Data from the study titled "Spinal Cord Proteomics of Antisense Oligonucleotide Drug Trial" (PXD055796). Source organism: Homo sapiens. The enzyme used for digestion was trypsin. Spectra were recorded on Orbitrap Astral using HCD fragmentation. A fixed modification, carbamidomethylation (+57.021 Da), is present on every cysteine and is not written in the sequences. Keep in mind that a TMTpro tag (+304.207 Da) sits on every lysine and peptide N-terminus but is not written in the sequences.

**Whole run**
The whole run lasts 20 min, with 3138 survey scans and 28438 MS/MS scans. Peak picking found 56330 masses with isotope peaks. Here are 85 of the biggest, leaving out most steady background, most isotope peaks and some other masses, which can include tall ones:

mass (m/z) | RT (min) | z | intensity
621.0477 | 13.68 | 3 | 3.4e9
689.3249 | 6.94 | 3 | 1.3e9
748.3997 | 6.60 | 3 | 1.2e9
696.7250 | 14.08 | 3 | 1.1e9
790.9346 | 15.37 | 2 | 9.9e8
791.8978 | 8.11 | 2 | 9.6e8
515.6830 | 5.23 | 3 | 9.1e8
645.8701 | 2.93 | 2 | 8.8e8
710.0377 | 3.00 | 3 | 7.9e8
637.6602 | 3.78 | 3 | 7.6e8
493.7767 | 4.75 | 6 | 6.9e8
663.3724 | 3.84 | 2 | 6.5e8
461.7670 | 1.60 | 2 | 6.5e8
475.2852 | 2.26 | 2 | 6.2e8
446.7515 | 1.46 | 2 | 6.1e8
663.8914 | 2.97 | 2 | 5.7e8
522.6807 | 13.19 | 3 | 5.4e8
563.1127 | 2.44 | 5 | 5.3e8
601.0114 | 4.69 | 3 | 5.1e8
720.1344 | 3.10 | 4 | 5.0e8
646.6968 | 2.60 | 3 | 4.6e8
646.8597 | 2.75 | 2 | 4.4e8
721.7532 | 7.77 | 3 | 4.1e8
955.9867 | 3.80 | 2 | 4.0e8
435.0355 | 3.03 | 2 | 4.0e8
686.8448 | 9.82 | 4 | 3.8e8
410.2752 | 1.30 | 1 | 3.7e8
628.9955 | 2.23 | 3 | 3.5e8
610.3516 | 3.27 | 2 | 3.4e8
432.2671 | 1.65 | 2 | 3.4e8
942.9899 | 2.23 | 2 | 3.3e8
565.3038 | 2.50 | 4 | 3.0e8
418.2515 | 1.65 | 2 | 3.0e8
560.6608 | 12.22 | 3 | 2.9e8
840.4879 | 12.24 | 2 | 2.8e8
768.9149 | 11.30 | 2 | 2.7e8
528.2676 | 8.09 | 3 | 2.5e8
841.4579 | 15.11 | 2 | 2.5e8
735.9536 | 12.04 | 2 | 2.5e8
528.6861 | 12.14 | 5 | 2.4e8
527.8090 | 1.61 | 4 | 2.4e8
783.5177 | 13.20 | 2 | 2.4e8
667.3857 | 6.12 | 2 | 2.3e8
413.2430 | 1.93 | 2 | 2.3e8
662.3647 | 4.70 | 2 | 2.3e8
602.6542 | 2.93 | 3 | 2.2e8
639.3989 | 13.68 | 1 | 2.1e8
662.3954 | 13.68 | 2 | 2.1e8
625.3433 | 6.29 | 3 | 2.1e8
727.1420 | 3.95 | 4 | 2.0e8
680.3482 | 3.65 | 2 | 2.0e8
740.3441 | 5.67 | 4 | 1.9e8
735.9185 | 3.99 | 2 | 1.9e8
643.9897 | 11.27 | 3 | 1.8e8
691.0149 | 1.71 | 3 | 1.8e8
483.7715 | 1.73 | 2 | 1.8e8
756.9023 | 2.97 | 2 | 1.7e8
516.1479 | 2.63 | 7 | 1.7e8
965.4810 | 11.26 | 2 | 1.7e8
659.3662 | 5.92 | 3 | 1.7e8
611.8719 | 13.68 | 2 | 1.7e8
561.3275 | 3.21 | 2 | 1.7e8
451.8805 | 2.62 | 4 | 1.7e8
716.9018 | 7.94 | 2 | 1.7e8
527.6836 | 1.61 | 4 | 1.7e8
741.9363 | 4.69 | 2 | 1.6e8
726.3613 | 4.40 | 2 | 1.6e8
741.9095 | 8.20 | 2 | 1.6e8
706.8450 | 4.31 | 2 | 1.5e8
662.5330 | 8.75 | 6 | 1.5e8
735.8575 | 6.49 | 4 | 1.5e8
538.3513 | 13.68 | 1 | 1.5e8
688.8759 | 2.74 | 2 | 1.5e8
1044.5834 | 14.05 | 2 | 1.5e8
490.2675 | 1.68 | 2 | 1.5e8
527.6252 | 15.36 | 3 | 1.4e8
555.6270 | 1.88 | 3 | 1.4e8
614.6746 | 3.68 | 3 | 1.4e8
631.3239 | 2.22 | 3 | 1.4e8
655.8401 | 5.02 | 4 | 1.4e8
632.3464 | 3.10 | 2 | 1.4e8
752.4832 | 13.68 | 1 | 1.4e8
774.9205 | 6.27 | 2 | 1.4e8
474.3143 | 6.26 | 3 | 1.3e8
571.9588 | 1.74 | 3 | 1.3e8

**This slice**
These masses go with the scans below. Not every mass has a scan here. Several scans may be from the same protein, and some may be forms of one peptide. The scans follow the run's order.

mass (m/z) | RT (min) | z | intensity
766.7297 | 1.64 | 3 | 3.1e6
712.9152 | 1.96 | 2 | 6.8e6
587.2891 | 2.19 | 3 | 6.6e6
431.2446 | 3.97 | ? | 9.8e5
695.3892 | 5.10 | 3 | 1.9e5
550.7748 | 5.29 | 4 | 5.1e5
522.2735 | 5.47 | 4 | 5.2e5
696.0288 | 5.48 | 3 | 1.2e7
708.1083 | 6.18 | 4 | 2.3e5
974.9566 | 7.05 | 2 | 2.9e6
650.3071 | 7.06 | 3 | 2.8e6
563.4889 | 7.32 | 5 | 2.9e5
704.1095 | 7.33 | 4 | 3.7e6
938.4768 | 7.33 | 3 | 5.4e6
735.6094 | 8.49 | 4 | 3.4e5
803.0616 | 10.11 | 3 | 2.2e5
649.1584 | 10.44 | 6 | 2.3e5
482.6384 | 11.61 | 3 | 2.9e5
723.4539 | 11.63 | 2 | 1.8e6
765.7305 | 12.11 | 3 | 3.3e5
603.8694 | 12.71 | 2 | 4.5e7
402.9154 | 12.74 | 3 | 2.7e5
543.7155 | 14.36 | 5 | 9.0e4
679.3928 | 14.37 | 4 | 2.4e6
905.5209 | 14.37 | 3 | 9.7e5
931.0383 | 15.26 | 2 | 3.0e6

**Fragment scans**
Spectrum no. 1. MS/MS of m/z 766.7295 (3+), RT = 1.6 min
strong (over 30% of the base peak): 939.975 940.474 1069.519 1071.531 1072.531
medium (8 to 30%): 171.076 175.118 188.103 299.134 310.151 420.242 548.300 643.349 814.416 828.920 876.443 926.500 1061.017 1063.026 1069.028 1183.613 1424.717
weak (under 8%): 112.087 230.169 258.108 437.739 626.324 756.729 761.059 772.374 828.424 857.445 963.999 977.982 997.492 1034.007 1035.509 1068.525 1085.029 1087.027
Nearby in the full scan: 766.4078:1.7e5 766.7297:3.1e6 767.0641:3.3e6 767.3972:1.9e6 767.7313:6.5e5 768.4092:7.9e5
Labelled peaks: 175.118 = y1 | 643.349 = y6 | 926.500 = y9 | 1183.613 = y12 | 1424.717 = y15 | 939.975 = y20^2 | 420.242 = b1 | 548.300 = b3 | 437.739 = b6^2 | 828.424 = b15^2 | 1034.007 = b19^2 | 626.324 = y6-NH3 | 857.445 = b6-NH3 | 876.443 = b16-NH3^2 | 761.059 = precursor-NH3^3 | 258.108 = internal P[+15.9949]GS | 299.134 = internal P[+15.9949]GQ | 112.087 = Imm-R-NH3 | 940.474 = y20^2+i
Peptide candidates:
* DGAP[+15.9949]GRP[+15.9949]GAP[+15.9949]GSP[+15.9949]GLP[+15.9949]GQIGR [toss-up]

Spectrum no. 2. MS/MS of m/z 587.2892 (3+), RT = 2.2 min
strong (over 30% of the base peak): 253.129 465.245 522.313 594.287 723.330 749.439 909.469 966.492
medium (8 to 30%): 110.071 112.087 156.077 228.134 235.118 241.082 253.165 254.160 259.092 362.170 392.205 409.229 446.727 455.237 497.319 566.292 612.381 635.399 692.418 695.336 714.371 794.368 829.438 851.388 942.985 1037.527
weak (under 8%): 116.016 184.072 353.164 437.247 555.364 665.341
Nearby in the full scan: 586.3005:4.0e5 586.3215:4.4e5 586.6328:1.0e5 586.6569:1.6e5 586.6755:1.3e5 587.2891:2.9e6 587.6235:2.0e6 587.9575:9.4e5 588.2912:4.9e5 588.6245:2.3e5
Labelled peaks: 156.077 = y1 | 253.129 = y2 | 409.229 = y3 | 522.313 = y4 | 635.399 = y5 | 692.418 = y6 | 749.439 = y7 | 909.469 = y8 | 455.237 = y8^2 | 966.492 = y9 | 1037.527 = y10 | 465.245 = b1 | 594.287 = b2 | 723.330 = b3 | 794.368 = b4 | 851.388 = b5 | 235.118 = y2-H2O | 392.205 = y3-NH3 | 446.727 = y8-NH3^2 | 437.247 = a1 | 566.292 = a2 | 695.336 = a3 | 228.134 = internal GGL | 241.082 = internal EE-H2O | 254.160 = internal RP | 259.092 = internal EE | 110.071 = Imm-H | 112.087 = Imm-R-NH3
Peptide candidates:
* CEEAGCGGLLRPH [near certain]

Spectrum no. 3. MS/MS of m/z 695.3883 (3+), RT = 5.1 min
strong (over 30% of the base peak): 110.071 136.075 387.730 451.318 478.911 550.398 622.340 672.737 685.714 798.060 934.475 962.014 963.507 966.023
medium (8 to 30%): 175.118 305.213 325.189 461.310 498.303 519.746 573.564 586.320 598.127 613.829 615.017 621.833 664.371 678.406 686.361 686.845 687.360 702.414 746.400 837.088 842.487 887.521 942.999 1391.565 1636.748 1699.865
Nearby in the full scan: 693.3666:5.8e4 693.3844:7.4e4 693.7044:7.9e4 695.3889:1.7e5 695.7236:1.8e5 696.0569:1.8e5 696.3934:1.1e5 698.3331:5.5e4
Labelled peaks: 451.318 = y1 | 550.398 = y2 | 842.487 = y4 | 461.310 = b1 | 387.730 = b4^2 | 887.521 = b5 | 621.833 = b8^2 | 686.361 = b9^2 | 136.075 = Imm-Y | 305.213 = cleaved tag
Peptide candidates:
* RTPDLPEEEYVK [near certain]

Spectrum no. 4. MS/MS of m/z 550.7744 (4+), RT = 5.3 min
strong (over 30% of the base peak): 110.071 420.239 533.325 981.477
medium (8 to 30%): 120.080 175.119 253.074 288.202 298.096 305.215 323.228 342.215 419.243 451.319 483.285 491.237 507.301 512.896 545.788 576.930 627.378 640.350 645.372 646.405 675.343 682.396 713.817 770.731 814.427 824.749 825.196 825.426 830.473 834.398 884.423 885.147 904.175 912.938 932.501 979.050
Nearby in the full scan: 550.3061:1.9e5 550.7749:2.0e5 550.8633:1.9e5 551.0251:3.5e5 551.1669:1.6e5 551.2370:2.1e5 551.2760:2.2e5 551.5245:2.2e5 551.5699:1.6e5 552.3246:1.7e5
Labelled peaks: 175.119 = y1 | 288.202 = y2 | 640.350 = y5 | 884.423 = y7 | 981.477 = y8 | 491.237 = y8^2 | 834.398 = y13^2 | 420.239 = b1 | 533.325 = b2 | 646.405 = b3 | 298.096 = internal CH | 110.071 = Imm-H | 120.080 = Imm-F | 305.215 = cleaved tag
Peptide candidates:
* DILEFCHPEDQSHLR [near certain]

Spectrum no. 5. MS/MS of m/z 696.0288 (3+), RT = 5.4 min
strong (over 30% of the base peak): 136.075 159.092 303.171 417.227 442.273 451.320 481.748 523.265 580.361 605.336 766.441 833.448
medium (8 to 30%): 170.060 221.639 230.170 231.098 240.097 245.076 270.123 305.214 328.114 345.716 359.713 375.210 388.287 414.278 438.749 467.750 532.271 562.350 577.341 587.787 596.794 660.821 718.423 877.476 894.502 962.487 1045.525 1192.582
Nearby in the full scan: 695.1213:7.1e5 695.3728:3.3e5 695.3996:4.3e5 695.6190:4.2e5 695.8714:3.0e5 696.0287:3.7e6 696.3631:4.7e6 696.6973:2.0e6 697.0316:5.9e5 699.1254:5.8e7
Labelled peaks: 451.320 = y1 | 580.361 = y2 | 766.441 = y3 | 894.502 = y4 | 442.273 = b1 | 221.639 = b1^2 | 605.336 = b2 | 303.171 = b2^2 | 718.423 = b3 | 359.713 = b3^2 | 833.448 = b4 | 417.227 = b4^2 | 962.487 = b5 | 481.748 = b5^2 | 532.271 = b6^2 | 1192.582 = b7 | 596.794 = b7^2 | 660.821 = b8^2 | 562.350 = y2-H2O | 375.210 = y3-NH3^2 | 877.476 = y4-NH3 | 438.749 = y4-H2O^2 | 1045.525 = b6-H2O | 523.265 = b6-H2O^2 | 587.787 = b7-H2O^2 | 414.278 = a1 | 577.341 = a2 | 231.098 = internal ET | 245.076 = internal DE | 136.075 = Imm-Y | 159.092 = Imm-W | 305.214 = cleaved tag
Peptide candidates:
* HYLDETEQWEK [near certain]

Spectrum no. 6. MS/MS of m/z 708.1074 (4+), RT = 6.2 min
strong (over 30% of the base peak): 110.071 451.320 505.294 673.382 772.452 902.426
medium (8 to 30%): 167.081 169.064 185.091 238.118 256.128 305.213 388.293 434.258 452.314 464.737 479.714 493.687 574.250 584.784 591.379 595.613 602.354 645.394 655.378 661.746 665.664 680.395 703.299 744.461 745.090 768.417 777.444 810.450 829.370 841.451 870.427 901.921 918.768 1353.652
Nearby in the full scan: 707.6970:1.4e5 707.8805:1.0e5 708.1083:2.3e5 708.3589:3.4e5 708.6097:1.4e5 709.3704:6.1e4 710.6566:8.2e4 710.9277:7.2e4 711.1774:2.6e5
Labelled peaks: 451.320 = y1 | 655.378 = y3 | 841.451 = y5 | 464.737 = y6^2 | 901.921 = y14^2 | 434.258 = b1 | 505.294 = b2 | 602.354 = b3 | 673.382 = b4 | 772.452 = b5 | 591.379 = y3-CH4SO | 777.444 = y5-CH4SO | 744.461 = a5 | 167.081 = internal PS-H2O | 185.091 = internal PS | 238.118 = internal PSA-H2O | 256.128 = internal PSA | 574.250 = internal PPSYE | 305.213 = cleaved tag | 902.426 = y14^2+i
Peptide candidates:
* EAPAVPSAPPSYEEATSGEGM[+15.9949]K [very likely]

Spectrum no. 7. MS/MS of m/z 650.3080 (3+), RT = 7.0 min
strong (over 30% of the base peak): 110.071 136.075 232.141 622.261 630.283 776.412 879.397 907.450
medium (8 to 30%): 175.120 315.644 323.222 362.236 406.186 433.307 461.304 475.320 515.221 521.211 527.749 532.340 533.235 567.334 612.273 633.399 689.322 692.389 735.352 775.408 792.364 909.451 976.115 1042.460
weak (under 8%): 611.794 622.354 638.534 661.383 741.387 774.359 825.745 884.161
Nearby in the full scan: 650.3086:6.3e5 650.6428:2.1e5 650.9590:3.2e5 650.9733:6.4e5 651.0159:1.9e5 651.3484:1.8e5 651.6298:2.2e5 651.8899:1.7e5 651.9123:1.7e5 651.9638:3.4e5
Labelled peaks: 175.120 = y1 | 406.186 = y3 | 521.211 = y4 | 622.261 = y5 | 735.352 = y6 | 792.364 = y7 | 879.397 = y8 | 1042.460 = y9 | 362.236 = b1 | 475.320 = b2 | 532.340 = b3 | 661.383 = b4 | 776.412 = b5 | 907.450 = b6 | 774.359 = y7-H2O | 136.075 = Imm-Y
Peptide candidates:
* GLGEDMYSGITDCAR [near certain]

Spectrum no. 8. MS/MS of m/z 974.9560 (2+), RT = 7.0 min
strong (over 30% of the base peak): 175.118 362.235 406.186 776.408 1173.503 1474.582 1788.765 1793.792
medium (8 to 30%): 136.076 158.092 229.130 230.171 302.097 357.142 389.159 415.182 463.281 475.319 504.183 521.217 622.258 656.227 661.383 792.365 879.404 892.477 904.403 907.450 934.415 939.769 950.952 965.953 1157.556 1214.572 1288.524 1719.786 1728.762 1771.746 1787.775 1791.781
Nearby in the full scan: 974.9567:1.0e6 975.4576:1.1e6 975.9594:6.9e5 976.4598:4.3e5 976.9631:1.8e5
Same neutral mass as scan 7, at another charge and at about the same time. Shared peaks include scan 7's b5, b6, y1, y3, y4, y5, y7 and y8.
Labelled peaks: 175.118 = y1 | 406.186 = y3 | 521.217 = y4 | 622.258 = y5 | 792.365 = y7 | 879.404 = y8 | 1173.503 = y10 | 1288.524 = y11 | 1474.582 = y13 | 362.235 = b1 | 475.319 = b2 | 661.383 = b4 | 776.408 = b5 | 907.450 = b6 | 1157.556 = b8 | 1214.572 = b9 | 158.092 = y1-NH3 | 229.130 = y2-NH3 | 389.159 = y3-NH3 | 504.183 = y4-NH3 | 965.953 = precursor-H2O^2 | 302.097 = internal GED | 415.182 = internal LGED | 136.076 = Imm-Y
Peptide candidates:
* GLGEDMYSGITDCAR [near certain]

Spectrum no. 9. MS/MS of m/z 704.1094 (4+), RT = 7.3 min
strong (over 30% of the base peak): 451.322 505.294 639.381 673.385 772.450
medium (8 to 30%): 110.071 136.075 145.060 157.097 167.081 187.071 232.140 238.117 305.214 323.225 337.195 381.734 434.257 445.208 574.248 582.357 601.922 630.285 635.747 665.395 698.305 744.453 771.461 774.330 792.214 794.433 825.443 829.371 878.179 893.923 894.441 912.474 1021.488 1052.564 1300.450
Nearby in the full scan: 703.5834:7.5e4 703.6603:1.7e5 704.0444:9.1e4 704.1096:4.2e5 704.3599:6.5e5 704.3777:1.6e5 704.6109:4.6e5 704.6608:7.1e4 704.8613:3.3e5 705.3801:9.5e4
Relative to scan 6, this peptide measures about 15.99 Da lighter. Recurring here: that scan's b1, b2, b4, b5 and y1. Shifted by that mass, divided by the ion's charge: scan 6's y3 to 639.381, y5 to 825.443, y14^2 to 893.923.
Labelled peaks: 451.322 = y1 | 582.357 = y2 | 639.381 = y3 | 825.443 = y5 | 912.474 = y6 | 893.923 = y14^2 | 1021.488 = y17^2 | 434.257 = b1 | 505.294 = b2 | 673.385 = b4 | 772.450 = b5 | 744.453 = a5 | 145.060 = internal SG | 187.071 = internal GE | 445.208 = internal PPSY | 574.248 = internal PPSYE | 136.075 = Imm-Y | 305.214 = cleaved tag
Peptide candidates:
* EAPAVPSAPPSYEEATSGEGMK [very likely]

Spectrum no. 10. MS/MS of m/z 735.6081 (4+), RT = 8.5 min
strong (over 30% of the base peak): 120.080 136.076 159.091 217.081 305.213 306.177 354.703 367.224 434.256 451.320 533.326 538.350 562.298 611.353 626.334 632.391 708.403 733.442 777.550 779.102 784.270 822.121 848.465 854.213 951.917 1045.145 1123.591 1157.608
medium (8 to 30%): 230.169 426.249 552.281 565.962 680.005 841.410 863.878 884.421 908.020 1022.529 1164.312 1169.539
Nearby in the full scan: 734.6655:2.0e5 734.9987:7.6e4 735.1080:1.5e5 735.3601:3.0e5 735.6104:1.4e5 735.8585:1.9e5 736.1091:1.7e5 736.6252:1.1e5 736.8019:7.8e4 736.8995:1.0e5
Labelled peaks: 451.320 = y1 | 611.353 = y2 | 306.177 = y2^2 | 708.403 = y3 | 354.703 = y3^2 | 434.256 = b1 | 533.326 = b2 | 632.391 = b3 | 733.442 = b4 | 848.465 = b5 | 1123.591 = b7 | 217.081 = internal TD | 120.080 = Imm-F | 305.213 = cleaved tag
Peptide candidates:
* EVVTDQFLCSGTQEDESPCK at M+2 [very likely]

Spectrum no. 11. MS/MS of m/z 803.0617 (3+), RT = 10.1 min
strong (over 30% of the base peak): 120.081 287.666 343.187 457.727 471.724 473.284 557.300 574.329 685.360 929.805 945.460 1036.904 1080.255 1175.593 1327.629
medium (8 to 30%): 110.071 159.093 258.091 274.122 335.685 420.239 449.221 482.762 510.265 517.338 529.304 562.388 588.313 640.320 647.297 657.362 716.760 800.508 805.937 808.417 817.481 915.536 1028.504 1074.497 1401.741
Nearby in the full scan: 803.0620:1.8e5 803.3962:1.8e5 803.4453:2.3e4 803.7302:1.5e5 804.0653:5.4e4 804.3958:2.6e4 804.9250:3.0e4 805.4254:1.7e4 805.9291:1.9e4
Labelled peaks: 473.284 = y5 | 588.313 = y6 | 945.460 = y9 | 420.239 = b1 | 557.300 = b2 | 685.360 = b3 | 343.187 = b3^2 | 471.724 = b5^2 | 1028.504 = y10-CH4SO | 1074.497 = y10-H2O | 1401.741 = y13-CH4SO | 529.304 = a2 | 657.362 = a3 | 110.071 = Imm-H | 120.081 = Imm-F
Peptide candidates:
* DHQPCIIFM[+15.9949]DEIDAIGGR [very likely]

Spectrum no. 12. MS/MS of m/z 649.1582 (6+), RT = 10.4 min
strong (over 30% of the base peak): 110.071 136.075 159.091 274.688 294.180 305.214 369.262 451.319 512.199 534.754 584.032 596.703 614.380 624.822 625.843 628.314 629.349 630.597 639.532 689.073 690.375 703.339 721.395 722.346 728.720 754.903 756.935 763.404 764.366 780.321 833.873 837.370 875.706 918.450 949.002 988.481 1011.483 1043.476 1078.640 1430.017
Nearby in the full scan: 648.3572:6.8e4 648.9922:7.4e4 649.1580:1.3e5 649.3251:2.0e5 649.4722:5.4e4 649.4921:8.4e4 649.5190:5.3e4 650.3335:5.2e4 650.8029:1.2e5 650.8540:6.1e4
Labelled peaks: 451.319 = y1 | 614.380 = y2 | 369.262 = b1^2 | 1078.640 = b4 | 690.375 = b6^2 | 754.903 = b7^2 | 1043.476 = b12^2 | 294.180 = internal PPV | 136.075 = Imm-Y | 159.091 = Imm-W | 305.214 = cleaved tag
Peptide candidates:
* KPEDWDEEM[+15.9949]DGEWEPPVIQNPEYK at M+1 [likely]

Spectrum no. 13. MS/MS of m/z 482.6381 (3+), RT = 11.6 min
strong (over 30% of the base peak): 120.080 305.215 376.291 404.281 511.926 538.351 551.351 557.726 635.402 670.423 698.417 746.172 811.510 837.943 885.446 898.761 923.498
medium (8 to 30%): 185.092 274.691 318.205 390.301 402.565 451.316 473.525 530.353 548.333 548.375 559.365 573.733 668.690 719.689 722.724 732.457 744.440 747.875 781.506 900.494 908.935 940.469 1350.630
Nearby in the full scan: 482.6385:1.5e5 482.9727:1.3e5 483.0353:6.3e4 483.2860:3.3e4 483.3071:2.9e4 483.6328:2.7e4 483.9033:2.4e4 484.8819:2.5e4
Labelled peaks: 451.316 = y1 | 538.351 = y2 | 635.402 = y3 | 318.205 = y3^2 | 404.281 = b1 | 551.351 = b2 | 698.417 = b3 | 811.510 = b4 | 376.291 = a1 | 670.423 = a3 | 185.092 = internal PS | 120.080 = Imm-F | 305.215 = cleaved tag
Peptide candidates:
* VFFLPSK [near certain]

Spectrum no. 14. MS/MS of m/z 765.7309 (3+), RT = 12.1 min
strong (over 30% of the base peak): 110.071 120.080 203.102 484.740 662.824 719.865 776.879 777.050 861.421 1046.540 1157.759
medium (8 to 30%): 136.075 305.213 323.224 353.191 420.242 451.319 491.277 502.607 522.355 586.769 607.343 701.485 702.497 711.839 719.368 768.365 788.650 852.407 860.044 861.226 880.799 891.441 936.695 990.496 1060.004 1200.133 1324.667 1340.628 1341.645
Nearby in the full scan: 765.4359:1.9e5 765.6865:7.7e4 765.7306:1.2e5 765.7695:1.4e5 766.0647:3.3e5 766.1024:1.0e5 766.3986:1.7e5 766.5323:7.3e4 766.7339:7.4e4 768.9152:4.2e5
Labelled peaks: 203.102 = y2 | 420.242 = b1 | 491.277 = b2 | 484.740 = b6^2 | 662.824 = b9^2 | 719.368 = b10^2 | 776.879 = b11^2 | 990.496 = b15^2 | 768.365 = b11-NH3^2 | 861.421 = b13-NH3^2 | 110.071 = Imm-H | 305.213 = cleaved tag | 719.865 = b10^2+i
Peptide candidates:
* DAPDHQELNLDVSLQLPS [very likely]

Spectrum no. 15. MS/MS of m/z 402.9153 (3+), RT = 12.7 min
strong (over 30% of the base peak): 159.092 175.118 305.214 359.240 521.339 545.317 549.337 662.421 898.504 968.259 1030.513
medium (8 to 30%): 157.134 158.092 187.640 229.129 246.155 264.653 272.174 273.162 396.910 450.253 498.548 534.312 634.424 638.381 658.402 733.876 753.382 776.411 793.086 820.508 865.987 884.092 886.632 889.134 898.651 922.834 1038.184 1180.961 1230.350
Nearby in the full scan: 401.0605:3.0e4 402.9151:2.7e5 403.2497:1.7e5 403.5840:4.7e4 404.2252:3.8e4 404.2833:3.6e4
Labelled peaks: 175.118 = y1 | 246.155 = y2 | 359.240 = y3 | 545.317 = y4 | 273.162 = y4^2 | 658.402 = y5 | 549.337 = b2 | 662.421 = b3 | 158.092 = y1-NH3 | 229.129 = y2-NH3 | 264.653 = y4-NH3^2 | 521.339 = a2 | 634.424 = a3 | 396.910 = precursor-H2O^3 | 159.092 = Imm-W | 305.214 = cleaved tag
Peptide candidates:
* PFLWLAR [near certain]

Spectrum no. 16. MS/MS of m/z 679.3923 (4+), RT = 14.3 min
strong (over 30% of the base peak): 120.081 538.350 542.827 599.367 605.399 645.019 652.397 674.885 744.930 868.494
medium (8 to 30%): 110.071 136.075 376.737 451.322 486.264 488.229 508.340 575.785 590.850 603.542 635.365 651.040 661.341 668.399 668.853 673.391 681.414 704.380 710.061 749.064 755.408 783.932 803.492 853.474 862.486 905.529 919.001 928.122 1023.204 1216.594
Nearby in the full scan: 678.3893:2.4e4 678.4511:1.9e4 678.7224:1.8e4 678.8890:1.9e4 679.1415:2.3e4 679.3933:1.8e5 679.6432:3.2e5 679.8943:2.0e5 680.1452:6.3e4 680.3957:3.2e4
Labelled peaks: 451.322 = y1 | 538.350 = y2 | 652.397 = y3 | 542.827 = b7^2 | 599.367 = b8^2 | 744.930 = b10^2 | 919.001 = b13^2 | 635.365 = y3-NH3 | 590.850 = b8-NH3^2 | 853.474 = b12-NH3^2 | 674.885 = precursor-H2O^4 | 905.529 = precursor^3 | 120.081 = Imm-F | 136.075 = Imm-Y
Peptide candidates:
* RPVVEQALYQFSNLLNSK [very likely]

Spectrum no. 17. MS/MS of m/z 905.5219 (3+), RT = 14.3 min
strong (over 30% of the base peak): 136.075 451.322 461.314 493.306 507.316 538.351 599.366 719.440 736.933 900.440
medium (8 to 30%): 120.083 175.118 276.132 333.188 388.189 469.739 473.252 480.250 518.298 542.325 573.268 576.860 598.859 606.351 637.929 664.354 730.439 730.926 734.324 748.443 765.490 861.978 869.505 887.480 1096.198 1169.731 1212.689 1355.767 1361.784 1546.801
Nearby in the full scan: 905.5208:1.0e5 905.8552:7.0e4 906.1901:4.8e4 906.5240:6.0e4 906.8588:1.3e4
Same neutral mass as scan 16, in a different charge state and at about the same time. Recurring here: that scan's b8^2, y1 and y2.
Labelled peaks: 451.322 = y1 | 538.351 = y2 | 765.490 = y4 | 461.314 = b1 | 507.316 = b6^2 | 599.366 = b8^2 | 861.978 = b12^2 | 748.443 = y4-NH3 | 120.083 = Imm-F | 136.075 = Imm-Y
Peptide candidates:
* RPVVEQALYQFSNLLNSK [very likely]

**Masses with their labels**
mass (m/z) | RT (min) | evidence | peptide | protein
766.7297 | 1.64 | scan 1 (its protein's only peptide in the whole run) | DGAP[+15.9949]GRP[+15.9949]GAP[+15.9949]GSP[+15.9949]GLP[+15.9949]GQIGR (only a guess) | COL16A1, if the peptide is right (rests on one peptide)
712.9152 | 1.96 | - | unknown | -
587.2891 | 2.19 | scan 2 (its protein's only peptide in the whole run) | CEEAGCGGLLRPH | SIRT5 (rests on one peptide)
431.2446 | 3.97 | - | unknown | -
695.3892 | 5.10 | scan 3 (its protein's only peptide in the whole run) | RTPDLPEEEYVK | TERF2IP (rests on one peptide)
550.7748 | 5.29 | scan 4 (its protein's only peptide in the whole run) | DILEFCHPEDQSHLR | ARNT2 (rests on one peptide)
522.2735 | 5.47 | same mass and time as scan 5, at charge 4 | HYLDETEQWEK | C3
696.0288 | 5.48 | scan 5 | HYLDETEQWEK | C3
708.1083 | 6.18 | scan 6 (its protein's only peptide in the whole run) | EAPAVPSAPPSYEEATSGEGM[+15.9949]K | FAIM2 (rests on one peptide)
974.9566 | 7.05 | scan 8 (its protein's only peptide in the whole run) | GLGEDMYSGITDCAR | SLC25A18 (rests on one peptide)
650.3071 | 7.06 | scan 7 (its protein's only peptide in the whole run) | GLGEDMYSGITDCAR | SLC25A18 (rests on one peptide)
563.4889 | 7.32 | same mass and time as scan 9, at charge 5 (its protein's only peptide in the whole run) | EAPAVPSAPPSYEEATSGEGMK | FAIM2 (rests on one peptide)
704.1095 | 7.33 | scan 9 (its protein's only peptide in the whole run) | EAPAVPSAPPSYEEATSGEGMK | FAIM2 (rests on one peptide)
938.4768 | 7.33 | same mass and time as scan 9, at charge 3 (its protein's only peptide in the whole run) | EAPAVPSAPPSYEEATSGEGMK | FAIM2 (rests on one peptide)
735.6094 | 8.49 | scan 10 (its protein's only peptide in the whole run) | EVVTDQFLCSGTQEDESPCK at M+2 | C2 (rests on one peptide)
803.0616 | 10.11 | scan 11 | DHQPCIIFM[+15.9949]DEIDAIGGR | PSMC6
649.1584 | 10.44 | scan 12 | KPEDWDEEM[+15.9949]DGEWEPPVIQNPEYK at M+1 (uncertain) | CALR, if the peptide is right
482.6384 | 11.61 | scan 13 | VFFLPSK | PLXNB2
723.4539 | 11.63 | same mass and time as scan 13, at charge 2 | VFFLPSK | PLXNB2
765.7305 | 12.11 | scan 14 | DAPDHQELNLDVSLQLPS | C3
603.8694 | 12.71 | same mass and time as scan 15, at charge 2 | PFLWLAR | RAN
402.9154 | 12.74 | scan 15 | PFLWLAR | RAN
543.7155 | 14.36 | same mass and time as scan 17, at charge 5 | RPVVEQALYQFSNLLNSK | PLXNB2
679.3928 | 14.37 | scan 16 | RPVVEQALYQFSNLLNSK | PLXNB2
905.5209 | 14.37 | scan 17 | RPVVEQALYQFSNLLNSK | PLXNB2
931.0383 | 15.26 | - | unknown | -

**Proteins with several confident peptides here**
- Scans 5 and 14: 2 peptides of Complement C3 (C3, P01024). These scans cover residues 1026-1036 and 1285-1302 of its 1663 residues.
- Scans 13, 16 and 17: 2 peptides of Plexin-B2 (PLXNB2, O15031). These scans cover residues 1284-1290 and 1309-1326 of its 1838 residues.